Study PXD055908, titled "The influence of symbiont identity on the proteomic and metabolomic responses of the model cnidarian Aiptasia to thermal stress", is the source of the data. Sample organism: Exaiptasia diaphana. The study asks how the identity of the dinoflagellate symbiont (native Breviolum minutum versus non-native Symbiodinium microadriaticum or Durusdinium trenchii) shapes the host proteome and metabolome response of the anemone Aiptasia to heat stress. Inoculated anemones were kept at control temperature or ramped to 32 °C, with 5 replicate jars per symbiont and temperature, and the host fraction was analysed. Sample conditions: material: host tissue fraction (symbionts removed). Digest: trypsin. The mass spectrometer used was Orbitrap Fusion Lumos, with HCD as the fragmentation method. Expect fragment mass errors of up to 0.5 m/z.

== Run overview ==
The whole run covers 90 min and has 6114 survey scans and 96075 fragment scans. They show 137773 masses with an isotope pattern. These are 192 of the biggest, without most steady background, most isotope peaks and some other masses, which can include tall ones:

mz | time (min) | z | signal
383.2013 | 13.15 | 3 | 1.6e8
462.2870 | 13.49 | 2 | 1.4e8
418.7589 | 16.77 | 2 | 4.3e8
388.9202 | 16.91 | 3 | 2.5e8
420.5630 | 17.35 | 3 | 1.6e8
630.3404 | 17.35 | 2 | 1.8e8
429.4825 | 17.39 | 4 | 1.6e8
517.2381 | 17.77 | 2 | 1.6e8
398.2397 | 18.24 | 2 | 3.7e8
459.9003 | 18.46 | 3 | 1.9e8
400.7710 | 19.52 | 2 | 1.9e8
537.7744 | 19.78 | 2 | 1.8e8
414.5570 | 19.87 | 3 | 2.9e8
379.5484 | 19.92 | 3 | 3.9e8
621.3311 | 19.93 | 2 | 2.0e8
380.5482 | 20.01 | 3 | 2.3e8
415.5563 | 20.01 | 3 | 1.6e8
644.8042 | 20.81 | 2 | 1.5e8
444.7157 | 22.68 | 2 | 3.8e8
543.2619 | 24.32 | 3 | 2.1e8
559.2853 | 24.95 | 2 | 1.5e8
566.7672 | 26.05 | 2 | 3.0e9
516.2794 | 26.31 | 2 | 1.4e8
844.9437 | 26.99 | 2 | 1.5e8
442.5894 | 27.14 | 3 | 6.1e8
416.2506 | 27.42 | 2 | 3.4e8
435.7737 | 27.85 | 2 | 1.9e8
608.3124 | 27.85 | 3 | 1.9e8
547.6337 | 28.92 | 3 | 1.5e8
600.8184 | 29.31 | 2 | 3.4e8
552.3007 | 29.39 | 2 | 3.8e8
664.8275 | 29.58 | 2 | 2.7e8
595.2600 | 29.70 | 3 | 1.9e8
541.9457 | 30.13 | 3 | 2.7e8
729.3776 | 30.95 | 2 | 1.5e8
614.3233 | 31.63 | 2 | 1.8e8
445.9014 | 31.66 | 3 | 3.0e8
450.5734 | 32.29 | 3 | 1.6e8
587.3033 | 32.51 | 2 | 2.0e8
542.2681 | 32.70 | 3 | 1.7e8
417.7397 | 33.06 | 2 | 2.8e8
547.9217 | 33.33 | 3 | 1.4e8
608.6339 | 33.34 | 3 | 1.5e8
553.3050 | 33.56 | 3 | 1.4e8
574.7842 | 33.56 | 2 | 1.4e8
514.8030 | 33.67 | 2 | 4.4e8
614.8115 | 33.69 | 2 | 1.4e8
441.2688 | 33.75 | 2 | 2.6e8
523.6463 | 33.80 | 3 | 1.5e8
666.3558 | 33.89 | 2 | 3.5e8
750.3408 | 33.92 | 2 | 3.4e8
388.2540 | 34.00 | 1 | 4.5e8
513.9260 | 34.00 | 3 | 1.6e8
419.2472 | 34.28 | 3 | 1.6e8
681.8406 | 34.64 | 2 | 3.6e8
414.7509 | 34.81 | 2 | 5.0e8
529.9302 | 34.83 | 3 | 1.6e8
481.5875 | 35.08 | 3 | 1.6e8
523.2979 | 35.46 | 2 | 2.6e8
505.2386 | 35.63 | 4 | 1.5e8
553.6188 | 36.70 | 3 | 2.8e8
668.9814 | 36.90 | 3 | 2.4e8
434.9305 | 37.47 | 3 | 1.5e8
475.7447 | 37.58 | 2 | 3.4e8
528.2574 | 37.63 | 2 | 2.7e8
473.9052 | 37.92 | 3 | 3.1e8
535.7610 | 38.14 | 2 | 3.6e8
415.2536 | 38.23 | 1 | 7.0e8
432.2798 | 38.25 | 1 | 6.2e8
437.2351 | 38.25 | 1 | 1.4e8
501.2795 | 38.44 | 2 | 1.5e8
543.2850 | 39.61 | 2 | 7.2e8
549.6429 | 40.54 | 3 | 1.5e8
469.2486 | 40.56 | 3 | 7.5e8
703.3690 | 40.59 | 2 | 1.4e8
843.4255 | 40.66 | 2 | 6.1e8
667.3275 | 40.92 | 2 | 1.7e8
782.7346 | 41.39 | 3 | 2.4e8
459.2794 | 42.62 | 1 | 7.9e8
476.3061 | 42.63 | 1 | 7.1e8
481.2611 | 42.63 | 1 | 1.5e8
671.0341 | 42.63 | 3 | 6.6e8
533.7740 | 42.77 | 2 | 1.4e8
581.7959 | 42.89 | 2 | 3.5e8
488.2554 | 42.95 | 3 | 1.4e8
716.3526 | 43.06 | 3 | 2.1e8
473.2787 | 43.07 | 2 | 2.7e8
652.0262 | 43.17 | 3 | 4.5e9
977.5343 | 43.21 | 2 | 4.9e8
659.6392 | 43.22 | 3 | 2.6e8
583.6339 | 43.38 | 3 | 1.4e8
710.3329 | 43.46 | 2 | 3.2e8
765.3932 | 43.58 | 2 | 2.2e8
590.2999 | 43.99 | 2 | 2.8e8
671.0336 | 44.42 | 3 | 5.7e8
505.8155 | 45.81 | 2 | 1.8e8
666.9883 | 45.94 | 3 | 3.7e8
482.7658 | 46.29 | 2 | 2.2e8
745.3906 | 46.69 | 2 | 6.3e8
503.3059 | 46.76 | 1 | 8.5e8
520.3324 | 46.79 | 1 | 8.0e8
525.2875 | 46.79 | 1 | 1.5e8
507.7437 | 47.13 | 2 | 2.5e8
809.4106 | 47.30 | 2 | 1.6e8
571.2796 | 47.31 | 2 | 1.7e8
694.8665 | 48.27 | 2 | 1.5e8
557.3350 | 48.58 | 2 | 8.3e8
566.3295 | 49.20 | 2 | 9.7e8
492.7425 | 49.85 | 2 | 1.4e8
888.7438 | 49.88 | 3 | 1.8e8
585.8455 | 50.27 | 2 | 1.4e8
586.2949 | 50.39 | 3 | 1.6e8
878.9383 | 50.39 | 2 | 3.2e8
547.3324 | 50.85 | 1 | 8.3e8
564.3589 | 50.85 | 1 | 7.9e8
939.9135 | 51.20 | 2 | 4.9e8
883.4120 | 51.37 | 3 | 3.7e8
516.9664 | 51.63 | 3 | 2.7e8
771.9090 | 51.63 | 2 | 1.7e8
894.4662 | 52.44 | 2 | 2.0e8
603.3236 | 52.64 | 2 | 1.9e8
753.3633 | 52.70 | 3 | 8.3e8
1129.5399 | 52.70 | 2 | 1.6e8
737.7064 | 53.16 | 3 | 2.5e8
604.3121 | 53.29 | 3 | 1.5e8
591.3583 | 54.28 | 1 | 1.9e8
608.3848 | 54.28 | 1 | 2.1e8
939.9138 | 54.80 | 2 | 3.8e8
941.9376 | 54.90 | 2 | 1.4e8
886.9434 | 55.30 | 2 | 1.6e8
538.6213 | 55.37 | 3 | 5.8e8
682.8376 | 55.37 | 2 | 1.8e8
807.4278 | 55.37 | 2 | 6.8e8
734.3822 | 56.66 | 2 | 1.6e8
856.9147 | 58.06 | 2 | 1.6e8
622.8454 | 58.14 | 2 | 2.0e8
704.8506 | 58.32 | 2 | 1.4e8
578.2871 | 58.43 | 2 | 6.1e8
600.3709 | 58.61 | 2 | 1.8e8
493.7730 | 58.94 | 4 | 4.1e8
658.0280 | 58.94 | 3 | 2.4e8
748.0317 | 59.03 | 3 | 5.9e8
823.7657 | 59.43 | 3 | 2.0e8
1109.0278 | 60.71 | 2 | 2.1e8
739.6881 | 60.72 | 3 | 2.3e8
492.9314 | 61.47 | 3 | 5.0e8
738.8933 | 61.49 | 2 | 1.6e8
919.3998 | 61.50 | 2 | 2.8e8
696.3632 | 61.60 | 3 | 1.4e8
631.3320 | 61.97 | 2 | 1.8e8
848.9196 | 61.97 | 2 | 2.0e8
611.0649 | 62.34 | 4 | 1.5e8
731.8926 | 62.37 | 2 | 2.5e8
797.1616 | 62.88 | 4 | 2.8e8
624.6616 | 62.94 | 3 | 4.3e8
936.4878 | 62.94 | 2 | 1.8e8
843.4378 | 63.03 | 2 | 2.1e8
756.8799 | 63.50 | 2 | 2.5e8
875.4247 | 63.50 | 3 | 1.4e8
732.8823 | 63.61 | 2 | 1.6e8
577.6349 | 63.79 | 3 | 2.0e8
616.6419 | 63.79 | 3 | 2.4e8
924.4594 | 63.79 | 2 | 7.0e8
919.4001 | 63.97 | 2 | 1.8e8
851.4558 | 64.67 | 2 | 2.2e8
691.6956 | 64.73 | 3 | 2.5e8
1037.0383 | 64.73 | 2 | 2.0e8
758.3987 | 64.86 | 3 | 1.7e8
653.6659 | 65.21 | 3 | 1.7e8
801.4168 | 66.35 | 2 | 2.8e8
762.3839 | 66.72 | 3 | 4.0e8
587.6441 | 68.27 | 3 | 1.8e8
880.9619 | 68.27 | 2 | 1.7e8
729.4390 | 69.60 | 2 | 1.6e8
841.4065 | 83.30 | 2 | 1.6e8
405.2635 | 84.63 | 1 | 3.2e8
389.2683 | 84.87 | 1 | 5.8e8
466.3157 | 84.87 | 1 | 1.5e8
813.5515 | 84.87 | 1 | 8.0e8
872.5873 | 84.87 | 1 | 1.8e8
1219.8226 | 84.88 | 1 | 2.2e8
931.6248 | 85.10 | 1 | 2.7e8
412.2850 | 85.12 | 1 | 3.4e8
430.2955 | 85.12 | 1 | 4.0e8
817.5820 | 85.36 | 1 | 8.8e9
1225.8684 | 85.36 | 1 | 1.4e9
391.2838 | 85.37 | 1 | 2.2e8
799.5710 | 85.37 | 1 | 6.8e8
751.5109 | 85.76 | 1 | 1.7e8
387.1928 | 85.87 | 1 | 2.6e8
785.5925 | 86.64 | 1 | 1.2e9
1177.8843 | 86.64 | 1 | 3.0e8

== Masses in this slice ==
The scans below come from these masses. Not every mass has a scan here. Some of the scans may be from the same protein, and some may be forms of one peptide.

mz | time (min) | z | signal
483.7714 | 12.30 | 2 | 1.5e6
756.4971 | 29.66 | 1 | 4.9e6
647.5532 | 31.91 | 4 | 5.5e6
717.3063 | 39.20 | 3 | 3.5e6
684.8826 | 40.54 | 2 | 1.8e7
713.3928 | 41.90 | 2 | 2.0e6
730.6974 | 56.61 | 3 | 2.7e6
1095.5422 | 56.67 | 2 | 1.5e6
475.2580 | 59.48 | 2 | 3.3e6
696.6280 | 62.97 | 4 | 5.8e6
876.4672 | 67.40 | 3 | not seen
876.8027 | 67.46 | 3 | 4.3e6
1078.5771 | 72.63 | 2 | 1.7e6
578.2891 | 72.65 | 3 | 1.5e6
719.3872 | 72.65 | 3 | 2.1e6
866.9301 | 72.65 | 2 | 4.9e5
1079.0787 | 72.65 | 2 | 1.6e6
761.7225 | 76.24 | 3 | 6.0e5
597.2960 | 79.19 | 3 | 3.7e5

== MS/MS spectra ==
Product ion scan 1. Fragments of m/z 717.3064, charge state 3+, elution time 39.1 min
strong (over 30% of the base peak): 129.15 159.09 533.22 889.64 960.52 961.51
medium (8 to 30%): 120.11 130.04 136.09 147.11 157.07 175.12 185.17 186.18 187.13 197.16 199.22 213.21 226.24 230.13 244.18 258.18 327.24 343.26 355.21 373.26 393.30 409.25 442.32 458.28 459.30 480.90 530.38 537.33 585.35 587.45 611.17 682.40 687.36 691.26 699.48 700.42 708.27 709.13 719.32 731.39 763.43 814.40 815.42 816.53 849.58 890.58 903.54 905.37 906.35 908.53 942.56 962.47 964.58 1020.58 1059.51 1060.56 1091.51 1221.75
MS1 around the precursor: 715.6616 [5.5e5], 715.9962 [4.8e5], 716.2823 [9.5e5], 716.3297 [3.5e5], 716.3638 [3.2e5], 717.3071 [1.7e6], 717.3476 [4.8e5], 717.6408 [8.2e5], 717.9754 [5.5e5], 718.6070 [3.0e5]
Plausible peptides: {"VGSEPC(cam)C(cam)DWVGGDGSGHFVK": "firm"}
Protein: 6-phosphogluconate dehydrogenase, decarboxylating (A0A913XDB8)
Annotation: 120.11 (immonium F); 129.15 (a2 or y1-18); 147.11 (y1); 157.07 (b2); 159.09 (immonium W); 197.16 (y3^2+); 244.18 (b3); 355.21 (b4-18); 373.26 (b4); 393.30 (y3); 480.90 (y10^2+); 530.38 (y4); 587.45 (y5); 731.39 (y7); 889.64 (y16^2+); 903.54 (y9); 905.37 (b8); 906.35 (b8 isotope); 960.52 (y10); 961.51 (y10 isotope); 1059.51 (y11); 1060.56 (y11 isotope); 1091.51 (b9)

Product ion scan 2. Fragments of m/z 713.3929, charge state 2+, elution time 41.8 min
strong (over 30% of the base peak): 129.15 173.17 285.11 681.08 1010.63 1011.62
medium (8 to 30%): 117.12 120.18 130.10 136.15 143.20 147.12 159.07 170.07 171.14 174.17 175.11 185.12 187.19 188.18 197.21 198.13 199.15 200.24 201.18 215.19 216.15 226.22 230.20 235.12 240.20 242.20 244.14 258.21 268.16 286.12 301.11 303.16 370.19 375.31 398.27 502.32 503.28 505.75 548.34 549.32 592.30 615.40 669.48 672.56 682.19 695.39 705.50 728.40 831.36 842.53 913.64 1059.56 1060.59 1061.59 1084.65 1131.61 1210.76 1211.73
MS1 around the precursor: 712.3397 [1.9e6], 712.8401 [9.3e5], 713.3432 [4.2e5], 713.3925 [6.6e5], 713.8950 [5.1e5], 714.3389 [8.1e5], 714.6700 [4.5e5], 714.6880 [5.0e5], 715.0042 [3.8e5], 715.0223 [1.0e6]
Plausible peptides: {"(cam)-SASLPANLIQAQR": "tentative"}
Protein: 6-phosphogluconate dehydrogenase, decarboxylating (A0A913XDB8), if the peptide is right
Annotation: 117.12 (a1); 175.11 (y1); 188.18 (a2); 198.13 (b2-18); 216.15 (b2); 285.11 (b3-18 or y2-18); 303.16 (y2 or b3); 398.27 (b4-18); 502.32 (y4); 615.40 (y5); 728.40 (y6); 842.53 (y7); 913.64 (y8); 1010.63 (y9); 1011.62 (y9 isotope); 1210.76 (y11); 1211.73 (y11 isotope)

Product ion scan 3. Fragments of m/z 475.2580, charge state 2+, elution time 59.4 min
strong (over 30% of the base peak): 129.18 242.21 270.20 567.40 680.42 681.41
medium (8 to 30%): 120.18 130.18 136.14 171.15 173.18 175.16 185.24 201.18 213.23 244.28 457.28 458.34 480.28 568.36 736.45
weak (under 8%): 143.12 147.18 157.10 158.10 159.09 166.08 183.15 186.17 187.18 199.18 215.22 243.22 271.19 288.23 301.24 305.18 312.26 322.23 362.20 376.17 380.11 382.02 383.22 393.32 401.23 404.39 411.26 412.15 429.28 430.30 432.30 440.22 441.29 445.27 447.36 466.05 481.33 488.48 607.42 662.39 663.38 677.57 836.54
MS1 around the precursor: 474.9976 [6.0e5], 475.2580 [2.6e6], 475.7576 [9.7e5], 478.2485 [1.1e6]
Plausible peptides: {"(ac)-AGVISSAFR": "firm"}
Protein: Uncharacterized protein (A0A913XYC8)
Annotation: 120.18 (immonium F); 143.12 (a2); 158.10 (y1-17); 171.15 (b2); 175.16 (y1); 242.21 (a3); 270.20 (b3); 305.18 (y2-17); 322.23 (y2); 383.22 (b4); 393.32 (y3); 480.28 (y4); 481.33 (y4 isotope); 567.40 (y5); 568.36 (y5 isotope); 662.39 (y6-18); 680.42 (y6); 681.41 (y6 isotope); 836.54 (y8)

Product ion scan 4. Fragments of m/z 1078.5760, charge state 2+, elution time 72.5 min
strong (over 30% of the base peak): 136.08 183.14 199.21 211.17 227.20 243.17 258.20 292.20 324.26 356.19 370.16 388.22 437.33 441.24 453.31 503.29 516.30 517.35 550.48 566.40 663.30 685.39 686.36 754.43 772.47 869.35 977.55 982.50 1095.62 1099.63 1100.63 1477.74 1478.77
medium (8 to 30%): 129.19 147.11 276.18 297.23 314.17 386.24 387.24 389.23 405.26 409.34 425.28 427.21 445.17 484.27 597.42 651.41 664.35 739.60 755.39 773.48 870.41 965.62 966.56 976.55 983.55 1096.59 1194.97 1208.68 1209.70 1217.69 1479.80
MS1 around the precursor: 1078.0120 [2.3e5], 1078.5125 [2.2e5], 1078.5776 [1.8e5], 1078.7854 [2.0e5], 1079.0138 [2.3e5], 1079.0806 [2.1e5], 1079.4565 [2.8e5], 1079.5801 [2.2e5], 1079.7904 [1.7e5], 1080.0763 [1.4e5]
Plausible peptides: {"LLPLLEPGDIIIDGGNSEYK": "firm"}
Protein: 6-phosphogluconate dehydrogenase, decarboxylating (A0A913XDB8)
Annotation: 129.19 (y1-18); 136.08 (immonium Y); 147.11 (y1); 199.21 (a2); 227.20 (b2); 292.20 (y2-18); 324.26 (b3); 409.34 (a4); 437.33 (b4); 550.48 (b5); 651.41 (a6); 739.60 (y14^2+); 754.43 (y7); 755.39 (y7 isotope); 869.35 (y8); 870.41 (y8 isotope); 965.62 (y18^2+); 982.50 (y9); 983.55 (y9 isotope); 1095.62 (y10); 1096.59 (y10 isotope); 1208.68 (y11); 1477.74 (y14); 1478.77 (y14 isotope)

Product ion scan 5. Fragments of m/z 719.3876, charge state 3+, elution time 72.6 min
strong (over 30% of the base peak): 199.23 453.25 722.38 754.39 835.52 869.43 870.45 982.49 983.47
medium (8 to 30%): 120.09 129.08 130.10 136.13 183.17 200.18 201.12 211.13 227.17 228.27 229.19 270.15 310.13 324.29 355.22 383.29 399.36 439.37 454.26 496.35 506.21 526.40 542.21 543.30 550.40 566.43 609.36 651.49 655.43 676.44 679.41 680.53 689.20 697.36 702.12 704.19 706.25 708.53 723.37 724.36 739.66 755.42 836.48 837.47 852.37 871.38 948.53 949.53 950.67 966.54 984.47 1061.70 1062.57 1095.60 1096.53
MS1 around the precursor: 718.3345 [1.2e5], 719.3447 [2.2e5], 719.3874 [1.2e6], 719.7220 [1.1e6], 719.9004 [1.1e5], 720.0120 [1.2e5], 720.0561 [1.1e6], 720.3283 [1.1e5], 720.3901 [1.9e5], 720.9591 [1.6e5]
The same neutral mass as scan 4, in a different charge state and at about the same time. Recurring here: scan 4's b2, b3, b5, y7, y8, y9, y10 and y14^2+.
Plausible peptides: {"LLPLLEPGDIIIDGGNSEYK": "firm"}
Protein: 6-phosphogluconate dehydrogenase, decarboxylating (A0A913XDB8)
Annotation: 136.13 (immonium Y); 199.23 (a2); 227.17 (b2); 310.13 (y2); 324.29 (b3); 439.37 (y3); 526.40 (y4); 550.40 (b5); 651.49 (a6); 679.41 (b6 or y6-18); 697.36 (y6); 702.12 (b13^2+); 739.66 (y14^2+); 754.39 (y7); 755.42 (y7 isotope); 852.37 (y8-17); 869.43 (y8); 870.45 (y8 isotope); 948.53 (b9); 982.49 (y9); 983.47 (y9 isotope); 1061.70 (b10); 1095.60 (y10); 1096.53 (y10 isotope)

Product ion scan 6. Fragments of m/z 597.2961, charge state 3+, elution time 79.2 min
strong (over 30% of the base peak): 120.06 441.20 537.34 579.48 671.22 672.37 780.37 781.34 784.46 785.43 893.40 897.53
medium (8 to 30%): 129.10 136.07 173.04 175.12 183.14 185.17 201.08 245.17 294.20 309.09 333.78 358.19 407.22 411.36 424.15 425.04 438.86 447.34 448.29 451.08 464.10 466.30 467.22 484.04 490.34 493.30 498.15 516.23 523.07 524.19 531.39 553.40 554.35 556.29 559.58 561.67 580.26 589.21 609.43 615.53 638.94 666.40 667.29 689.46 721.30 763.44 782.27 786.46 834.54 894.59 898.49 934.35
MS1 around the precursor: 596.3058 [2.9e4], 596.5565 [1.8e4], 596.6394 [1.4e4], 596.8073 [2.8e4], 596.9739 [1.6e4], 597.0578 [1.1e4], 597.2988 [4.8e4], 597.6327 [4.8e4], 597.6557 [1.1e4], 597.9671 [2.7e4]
Plausible peptides: {"(cam)-NHDLENLLLDDFFK": "tentative", "NH(cam)DLENLLLDDFFK": "speculative"}
Protein: 6-phosphogluconate dehydrogenase, decarboxylating (A0A913XDB8), if the peptide is right
Annotation for the first candidate: 120.06 (immonium F); 129.10 (y1-18); 294.20 (y2); 309.09 (b2); 333.78 (b5^2+); 424.15 (b3); 441.20 (y3); 447.34 (b7^2+); 537.34 (b4); 556.29 (y4); 666.40 (b5 or b11-18^2+); 671.22 (y5); 780.37 (b6); 781.34 (b6 isotope); 784.46 (y6); 785.43 (y6 isotope); 893.40 (b7); 894.59 (b7 isotope); 897.53 (y7); 898.49 (y7 isotope)

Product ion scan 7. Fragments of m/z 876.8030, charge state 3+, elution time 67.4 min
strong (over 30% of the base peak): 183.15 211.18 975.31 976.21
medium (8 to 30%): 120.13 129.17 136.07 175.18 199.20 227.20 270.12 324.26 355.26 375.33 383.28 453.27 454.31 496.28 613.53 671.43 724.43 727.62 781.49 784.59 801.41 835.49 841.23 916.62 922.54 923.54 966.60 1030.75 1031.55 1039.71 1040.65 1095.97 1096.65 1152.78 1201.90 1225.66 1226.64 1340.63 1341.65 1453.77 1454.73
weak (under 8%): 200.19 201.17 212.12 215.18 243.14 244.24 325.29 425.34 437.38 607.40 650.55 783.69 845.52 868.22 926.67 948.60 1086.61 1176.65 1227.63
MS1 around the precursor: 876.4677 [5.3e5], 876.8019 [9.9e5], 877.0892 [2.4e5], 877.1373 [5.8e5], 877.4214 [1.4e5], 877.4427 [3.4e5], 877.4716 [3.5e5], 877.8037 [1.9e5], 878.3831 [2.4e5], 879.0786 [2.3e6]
Plausible peptides: {"LLPLLEPGDIIIDGGNSEYKDSIR with an M+1 precursor": "good"}
Protein: 6-phosphogluconate dehydrogenase, decarboxylating (A0A913XDB8)
Annotation: 136.07 (immonium Y); 175.18 (y1); 199.20 (a2); 227.20 (b2); 324.26 (b3); 375.33 (y3); 437.38 (b4); 613.53 (y11^2+); 650.55 (y18^3+); 727.62 (y13^2+); 781.49 (y6); 801.41 (y22^3+); 926.67 (y17^2+); 948.60 (b9); 975.31 (y18^2+); 1030.75 (y19-18^2+); 1039.71 (y19^2+); 1095.97 (y20^2+); 1152.78 (y21^2+); 1225.66 (y11); 1226.64 (y11 isotope); 1340.63 (y12); 1341.65 (y12 isotope); 1453.77 (y13); 1454.73 (y13 isotope)

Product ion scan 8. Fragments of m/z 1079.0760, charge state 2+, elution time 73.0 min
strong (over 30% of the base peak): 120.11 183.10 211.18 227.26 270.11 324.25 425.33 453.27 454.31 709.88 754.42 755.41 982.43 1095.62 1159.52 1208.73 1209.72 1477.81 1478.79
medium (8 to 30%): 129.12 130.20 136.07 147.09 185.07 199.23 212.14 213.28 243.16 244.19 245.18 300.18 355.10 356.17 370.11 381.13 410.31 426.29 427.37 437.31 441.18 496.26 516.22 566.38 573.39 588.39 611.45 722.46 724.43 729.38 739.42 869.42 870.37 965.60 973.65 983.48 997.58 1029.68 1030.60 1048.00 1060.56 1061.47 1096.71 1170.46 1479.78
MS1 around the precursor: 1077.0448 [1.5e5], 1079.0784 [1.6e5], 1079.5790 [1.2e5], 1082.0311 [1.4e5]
Plausible peptides: {"LLPLLEPGDIIIDGGNSEYK with an M+1 precursor": "firm"}
Protein: 6-phosphogluconate dehydrogenase, decarboxylating (A0A913XDB8)
Annotation: 129.12 (y1-18); 136.07 (immonium Y); 147.09 (y1); 199.23 (a2); 227.26 (b2); 324.25 (b3); 437.31 (b4); 739.42 (y14^2+); 754.42 (y7); 755.41 (y7 isotope); 869.42 (y8); 965.60 (y18^2+); 982.43 (y9); 983.48 (y9 isotope); 1095.62 (y10); 1096.71 (y10 isotope); 1208.73 (y11); 1477.81 (y14); 1478.79 (y14 isotope)

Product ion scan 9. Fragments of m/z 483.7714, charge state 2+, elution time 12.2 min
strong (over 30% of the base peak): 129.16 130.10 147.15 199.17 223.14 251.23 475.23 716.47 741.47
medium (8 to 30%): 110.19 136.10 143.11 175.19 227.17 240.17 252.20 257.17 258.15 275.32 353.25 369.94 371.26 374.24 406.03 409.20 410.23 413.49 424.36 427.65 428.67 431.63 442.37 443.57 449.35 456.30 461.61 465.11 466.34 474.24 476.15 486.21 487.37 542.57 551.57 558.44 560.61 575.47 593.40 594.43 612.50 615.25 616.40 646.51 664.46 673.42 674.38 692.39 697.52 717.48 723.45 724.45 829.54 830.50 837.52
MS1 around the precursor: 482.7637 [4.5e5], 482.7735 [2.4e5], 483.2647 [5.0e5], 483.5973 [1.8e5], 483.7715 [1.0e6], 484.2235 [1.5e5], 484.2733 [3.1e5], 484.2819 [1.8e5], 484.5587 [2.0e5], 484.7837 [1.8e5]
Plausible peptides: {"HLTGPSVQK": "firm"}
Protein: 6-phosphogluconate dehydrogenase, decarboxylating (A0A913XDB8)
Annotation: 129.16 (y1-18); 147.15 (y1); 223.14 (a2); 251.23 (b2); 257.17 (y2-18); 258.15 (y2-17); 275.32 (y2); 374.24 (y3); 409.20 (b4); 475.23 (p-18^2+); 558.44 (y5); 593.40 (b6); 615.25 (y6); 674.38 (b7-18); 692.39 (b7); 716.47 (y7); 717.48 (y7 isotope); 829.54 (y8)

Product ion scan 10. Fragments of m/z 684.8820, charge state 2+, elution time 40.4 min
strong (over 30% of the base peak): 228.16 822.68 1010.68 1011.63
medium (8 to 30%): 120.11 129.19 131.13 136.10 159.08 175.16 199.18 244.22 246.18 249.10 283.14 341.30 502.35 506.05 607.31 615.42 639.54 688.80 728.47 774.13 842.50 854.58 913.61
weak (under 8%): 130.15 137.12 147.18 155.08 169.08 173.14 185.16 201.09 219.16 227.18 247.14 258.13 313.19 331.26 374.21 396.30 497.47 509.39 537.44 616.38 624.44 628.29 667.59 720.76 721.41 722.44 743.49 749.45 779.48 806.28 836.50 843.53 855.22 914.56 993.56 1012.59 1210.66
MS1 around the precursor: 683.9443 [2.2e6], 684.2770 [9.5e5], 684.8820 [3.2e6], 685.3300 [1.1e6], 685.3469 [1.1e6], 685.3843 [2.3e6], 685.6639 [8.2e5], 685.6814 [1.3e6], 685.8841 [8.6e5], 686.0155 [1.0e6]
Plausible peptides: {"SASLPANLIQAQR": "firm"}
Protein: 6-phosphogluconate dehydrogenase, decarboxylating (A0A913XDB8)
Annotation: 131.13 (a2); 159.08 (b2); 175.16 (y1); 228.16 (b3-18); 246.18 (b3); 331.26 (a4); 341.30 (b4-18); 374.21 (y3); 502.35 (y4); 506.05 (y9^2+); 509.39 (b6-18); 615.42 (y5); 616.38 (y5 isotope); 624.44 (b7-17); 728.47 (y6); 842.50 (y7); 843.53 (y7 isotope); 913.61 (y8); 914.56 (y8 isotope); 993.56 (y9-17); 1010.68 (y9); 1011.63 (y9 isotope); 1210.66 (y11)

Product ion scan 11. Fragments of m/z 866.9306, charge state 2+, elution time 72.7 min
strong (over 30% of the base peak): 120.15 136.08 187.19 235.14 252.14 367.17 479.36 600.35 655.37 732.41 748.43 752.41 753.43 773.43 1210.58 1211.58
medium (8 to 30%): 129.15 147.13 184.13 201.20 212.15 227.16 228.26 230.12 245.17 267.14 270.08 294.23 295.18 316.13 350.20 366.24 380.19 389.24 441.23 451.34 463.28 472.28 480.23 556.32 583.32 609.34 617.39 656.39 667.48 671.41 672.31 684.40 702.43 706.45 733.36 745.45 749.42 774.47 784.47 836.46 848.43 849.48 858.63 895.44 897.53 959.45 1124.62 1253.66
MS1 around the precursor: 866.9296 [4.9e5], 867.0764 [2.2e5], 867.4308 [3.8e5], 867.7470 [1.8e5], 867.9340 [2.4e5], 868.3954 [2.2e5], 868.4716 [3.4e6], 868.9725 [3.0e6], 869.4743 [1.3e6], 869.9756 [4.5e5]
Plausible peptides: {"NHDLENLLLDDFFK": "firm"}
Protein: 6-phosphogluconate dehydrogenase, decarboxylating (A0A913XDB8)
Annotation: 120.15 (immonium F); 129.15 (y1-18); 147.13 (y1); 235.14 (b2-17); 252.14 (b2); 294.23 (y2); 350.20 (b3-17); 367.17 (b3); 441.23 (y3); 463.28 (b4-17); 480.23 (b4); 556.32 (y4); 609.34 (b5); 671.41 (y5); 784.47 (y6); 836.46 (b7); 897.53 (y7); 1124.62 (y9); 1253.66 (y10)

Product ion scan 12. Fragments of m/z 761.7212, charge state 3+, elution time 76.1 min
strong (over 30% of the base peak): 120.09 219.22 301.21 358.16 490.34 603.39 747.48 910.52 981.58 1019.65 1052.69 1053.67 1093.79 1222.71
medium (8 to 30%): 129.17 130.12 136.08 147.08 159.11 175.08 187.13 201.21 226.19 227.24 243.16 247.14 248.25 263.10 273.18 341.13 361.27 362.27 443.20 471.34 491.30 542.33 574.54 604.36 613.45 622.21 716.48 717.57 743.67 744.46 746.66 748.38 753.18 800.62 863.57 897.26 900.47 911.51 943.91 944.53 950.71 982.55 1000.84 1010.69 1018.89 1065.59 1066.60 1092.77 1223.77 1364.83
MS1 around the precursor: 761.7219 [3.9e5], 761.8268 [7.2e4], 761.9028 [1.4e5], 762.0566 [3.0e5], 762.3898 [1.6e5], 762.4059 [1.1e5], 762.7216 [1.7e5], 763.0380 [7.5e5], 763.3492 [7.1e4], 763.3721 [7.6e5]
Plausible peptides: {"VFDEWNKGELDSFLIEITK": "firm"}
Protein: 6-phosphogluconate dehydrogenase, decarboxylating (A0A913XDB8)
Annotation: 120.09 (immonium F); 129.17 (y1-18); 147.08 (y1); 159.11 (immonium W); 219.22 (a2); 247.14 (b2); 248.25 (y2); 361.27 (y3); 490.34 (y4); 603.39 (y5); 716.48 (y6); 863.57 (y7); 897.26 (y15^2+); 950.71 (y8); 1018.89 (b17^2+ or y17^2+); 1065.59 (y9); 1066.60 (y9 isotope); 1092.77 (y18^2+); 1364.83 (y12)

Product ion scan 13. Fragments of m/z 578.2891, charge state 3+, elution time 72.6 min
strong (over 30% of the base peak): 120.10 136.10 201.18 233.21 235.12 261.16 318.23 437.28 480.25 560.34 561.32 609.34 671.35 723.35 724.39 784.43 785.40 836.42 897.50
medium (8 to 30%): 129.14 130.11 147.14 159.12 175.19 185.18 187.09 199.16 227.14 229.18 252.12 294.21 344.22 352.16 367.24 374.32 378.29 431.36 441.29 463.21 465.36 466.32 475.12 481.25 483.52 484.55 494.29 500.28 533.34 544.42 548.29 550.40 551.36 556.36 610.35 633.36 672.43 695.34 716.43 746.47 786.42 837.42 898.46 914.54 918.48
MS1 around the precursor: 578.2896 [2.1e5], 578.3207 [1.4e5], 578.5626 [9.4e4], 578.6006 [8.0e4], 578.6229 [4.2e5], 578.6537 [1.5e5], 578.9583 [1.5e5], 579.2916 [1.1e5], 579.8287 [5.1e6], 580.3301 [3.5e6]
Same neutral mass as scan 11, at another charge and at about the same time. Shared peaks include that scan's b7, y1, y2, y3, y4, y5, y6 and y7.
Plausible peptides: {"NHDLENLLLDDFFK": "firm"}
Protein: 6-phosphogluconate dehydrogenase, decarboxylating (A0A913XDB8)
Annotation: 120.10 (immonium F); 129.14 (y1-18); 147.14 (y1); 235.12 (b2-17); 252.12 (b2); 294.21 (y2); 367.24 (b3); 441.29 (y3); 463.21 (b4-17); 480.25 (b4); 556.36 (y4); 609.34 (b5); 671.35 (y5); 672.43 (y5 isotope); 695.34 (a6); 723.35 (b6); 724.39 (b6 isotope); 784.43 (y6); 785.40 (y6 isotope); 836.42 (b7); 837.42 (b7 isotope); 897.50 (y7); 898.46 (y7 isotope)

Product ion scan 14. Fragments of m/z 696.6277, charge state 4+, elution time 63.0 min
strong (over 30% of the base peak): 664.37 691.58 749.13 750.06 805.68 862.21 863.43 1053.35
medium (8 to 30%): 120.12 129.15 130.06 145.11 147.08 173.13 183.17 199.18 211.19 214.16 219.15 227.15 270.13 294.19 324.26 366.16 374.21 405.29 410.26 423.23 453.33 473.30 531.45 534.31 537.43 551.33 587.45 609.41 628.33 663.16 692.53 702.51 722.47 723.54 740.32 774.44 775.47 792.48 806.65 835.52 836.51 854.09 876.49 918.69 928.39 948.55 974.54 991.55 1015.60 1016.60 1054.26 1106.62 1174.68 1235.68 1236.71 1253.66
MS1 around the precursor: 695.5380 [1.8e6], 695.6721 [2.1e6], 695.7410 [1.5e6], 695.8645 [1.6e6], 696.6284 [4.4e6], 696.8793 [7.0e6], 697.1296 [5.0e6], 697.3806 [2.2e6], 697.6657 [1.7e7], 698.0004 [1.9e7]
Against scan 5, the neutral mass is about 627.34 Da heavier. Recurring here: scan 5's b2, b3 and b9. Moved by the same mass, divided by the ion's charge: scan 5's y14^2+ to 1053.35 (y19^2+ here).
Plausible peptides: {"LLPLLEPGDIIIDGGNSEYKDSIRR": "firm"}
Protein: 6-phosphogluconate dehydrogenase, decarboxylating (A0A913XDB8)
Annotation: 199.18 (a2); 227.15 (b2); 324.26 (b3); 537.43 (y14^3+); 628.33 (y5-18); 691.58 (y12^2+); 749.13 (y13^2+); 774.44 (y6); 805.68 (y14^2+); 862.21 (y15^2+); 918.69 (y16^2+); 948.55 (b9); 1053.35 (y19^2+); 1174.68 (b11)

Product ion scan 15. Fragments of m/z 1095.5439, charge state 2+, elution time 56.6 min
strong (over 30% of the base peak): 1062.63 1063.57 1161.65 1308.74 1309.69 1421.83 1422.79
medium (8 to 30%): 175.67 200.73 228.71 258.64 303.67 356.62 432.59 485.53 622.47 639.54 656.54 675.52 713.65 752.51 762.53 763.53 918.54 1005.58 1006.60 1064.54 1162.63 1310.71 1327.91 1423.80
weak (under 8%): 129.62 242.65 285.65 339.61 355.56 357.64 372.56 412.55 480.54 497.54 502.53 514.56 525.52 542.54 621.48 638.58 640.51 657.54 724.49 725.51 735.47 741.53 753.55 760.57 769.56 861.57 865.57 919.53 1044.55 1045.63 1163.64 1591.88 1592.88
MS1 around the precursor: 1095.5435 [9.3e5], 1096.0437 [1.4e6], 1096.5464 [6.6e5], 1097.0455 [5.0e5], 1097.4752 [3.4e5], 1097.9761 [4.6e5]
Plausible peptides: {"NLQENGILFVGSGVSGGEEGAR": "firm"}
Protein: 6-phosphogluconate dehydrogenase, decarboxylating (A0A913XDB8)
Annotation: 356.62 (b3); 357.64 (b3 isotope); 432.59 (y4); 485.53 (b4); 638.58 (b6-18); 639.54 (b6-17); 640.51 (b6-17 isotope); 656.54 (b6); 675.52 (y7); 741.53 (a7); 752.51 (b7-17); 753.55 (b7-17 isotope); 762.53 (y8); 763.53 (y8 isotope); 769.56 (b7); 861.57 (y9); 865.57 (b8-17); 918.54 (y10); 919.53 (y10 isotope); 1005.58 (y11); 1006.60 (y11 isotope); 1044.55 (y12-18); 1062.63 (y12); 1063.57 (y12 isotope); 1161.65 (y13); 1162.63 (y13 isotope); 1308.74 (y14); 1309.69 (y14 isotope); 1421.83 (y15); 1422.79 (y15 isotope); 1591.88 (y17); 1592.88 (y17 isotope)

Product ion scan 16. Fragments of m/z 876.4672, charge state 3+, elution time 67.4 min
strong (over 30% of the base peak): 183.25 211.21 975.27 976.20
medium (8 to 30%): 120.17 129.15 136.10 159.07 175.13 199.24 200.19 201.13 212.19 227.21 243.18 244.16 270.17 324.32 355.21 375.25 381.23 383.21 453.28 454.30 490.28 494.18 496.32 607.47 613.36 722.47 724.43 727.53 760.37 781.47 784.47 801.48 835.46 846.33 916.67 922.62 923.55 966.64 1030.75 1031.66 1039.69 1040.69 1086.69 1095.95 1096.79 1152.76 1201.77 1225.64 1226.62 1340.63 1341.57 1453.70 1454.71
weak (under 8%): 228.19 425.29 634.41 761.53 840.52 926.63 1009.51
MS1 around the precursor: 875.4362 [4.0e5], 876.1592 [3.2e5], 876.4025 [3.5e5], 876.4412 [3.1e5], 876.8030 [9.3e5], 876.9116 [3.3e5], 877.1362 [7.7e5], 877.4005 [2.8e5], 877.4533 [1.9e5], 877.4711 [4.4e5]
Compared with scan 14, the neutral mass is about 156.10 Da lighter. Shared peaks include scan 14's b2 and b3. Shifted by that mass, divided by the ion's charge: scan 14's y12^2+ to 613.36 (y11^2+ here), y14^2+ to 727.53 (y13^2+ here), y16^2+ to 840.52 (y15^2+ here), y19^2+ to 975.27 (y18^2+ here).
Plausible peptides: {"LLPLLEPGDIIIDGGNSEYKDSIR": "firm"}
Protein: 6-phosphogluconate dehydrogenase, decarboxylating (A0A913XDB8)
Annotation: 136.10 (immonium Y); 175.13 (y1); 199.24 (a2); 227.21 (b2); 270.17 (y2-18); 324.32 (b3); 375.25 (y3); 490.28 (y4); 613.36 (y11^2+); 727.53 (y13^2+); 781.47 (y6); 840.52 (y15^2+); 926.63 (y17^2+); 975.27 (y18^2+); 1039.69 (y19^2+); 1095.95 (y20^2+); 1152.76 (y21^2+); 1225.64 (y11); 1226.62 (y11 isotope); 1340.63 (y12); 1341.57 (y12 isotope); 1453.70 (y13); 1454.71 (y13 isotope)

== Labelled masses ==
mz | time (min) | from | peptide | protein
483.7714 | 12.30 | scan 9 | HLTGPSVQK | 6-phosphogluconate dehydrogenase, decarboxylating (A0A913XDB8)
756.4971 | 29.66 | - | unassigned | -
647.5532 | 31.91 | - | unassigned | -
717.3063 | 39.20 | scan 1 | VGSEPC(cam)C(cam)DWVGGDGSGHFVK | 6-phosphogluconate dehydrogenase, decarboxylating (A0A913XDB8)
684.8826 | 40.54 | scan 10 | SASLPANLIQAQR | 6-phosphogluconate dehydrogenase, decarboxylating (A0A913XDB8)
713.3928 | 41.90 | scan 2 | (cam)-SASLPANLIQAQR (uncertain) | 6-phosphogluconate dehydrogenase, decarboxylating (A0A913XDB8), if the peptide is right
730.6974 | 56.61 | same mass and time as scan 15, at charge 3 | NLQENGILFVGSGVSGGEEGAR | 6-phosphogluconate dehydrogenase, decarboxylating (A0A913XDB8)
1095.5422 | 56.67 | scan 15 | NLQENGILFVGSGVSGGEEGAR | 6-phosphogluconate dehydrogenase, decarboxylating (A0A913XDB8)
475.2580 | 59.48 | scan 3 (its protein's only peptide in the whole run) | (ac)-AGVISSAFR | Uncharacterized protein (A0A913XYC8) (rests on one peptide)
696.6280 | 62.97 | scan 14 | LLPLLEPGDIIIDGGNSEYKDSIRR | 6-phosphogluconate dehydrogenase, decarboxylating (A0A913XDB8)
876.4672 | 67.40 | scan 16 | LLPLLEPGDIIIDGGNSEYKDSIR | 6-phosphogluconate dehydrogenase, decarboxylating (A0A913XDB8)
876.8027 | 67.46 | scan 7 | LLPLLEPGDIIIDGGNSEYKDSIR with an M+1 precursor | 6-phosphogluconate dehydrogenase, decarboxylating (A0A913XDB8)
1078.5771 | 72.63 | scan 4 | LLPLLEPGDIIIDGGNSEYK | 6-phosphogluconate dehydrogenase, decarboxylating (A0A913XDB8)
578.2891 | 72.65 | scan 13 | NHDLENLLLDDFFK | 6-phosphogluconate dehydrogenase, decarboxylating (A0A913XDB8)
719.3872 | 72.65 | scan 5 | LLPLLEPGDIIIDGGNSEYK | 6-phosphogluconate dehydrogenase, decarboxylating (A0A913XDB8)
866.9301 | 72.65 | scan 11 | NHDLENLLLDDFFK | 6-phosphogluconate dehydrogenase, decarboxylating (A0A913XDB8)
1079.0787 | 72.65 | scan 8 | LLPLLEPGDIIIDGGNSEYK with an M+1 precursor | 6-phosphogluconate dehydrogenase, decarboxylating (A0A913XDB8)
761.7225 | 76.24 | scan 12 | VFDEWNKGELDSFLIEITK | 6-phosphogluconate dehydrogenase, decarboxylating (A0A913XDB8)
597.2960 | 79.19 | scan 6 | (cam)-NHDLENLLLDDFFK (only a guess) | 6-phosphogluconate dehydrogenase, decarboxylating (A0A913XDB8), if the peptide is right

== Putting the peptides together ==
- Scans 1, 4, 5, 7, 8, 9, 10, 11, 12, 13, 14, 15 and 16: 9 peptides of 6-phosphogluconate dehydrogenase, decarboxylating (A0A913XDB8). These scans cover residues 91-115, 118-139, 167-186, 221-239, 305-313, 385-398 and 437-449 of its 485 residues. Scans 2 and 6 may belong here too.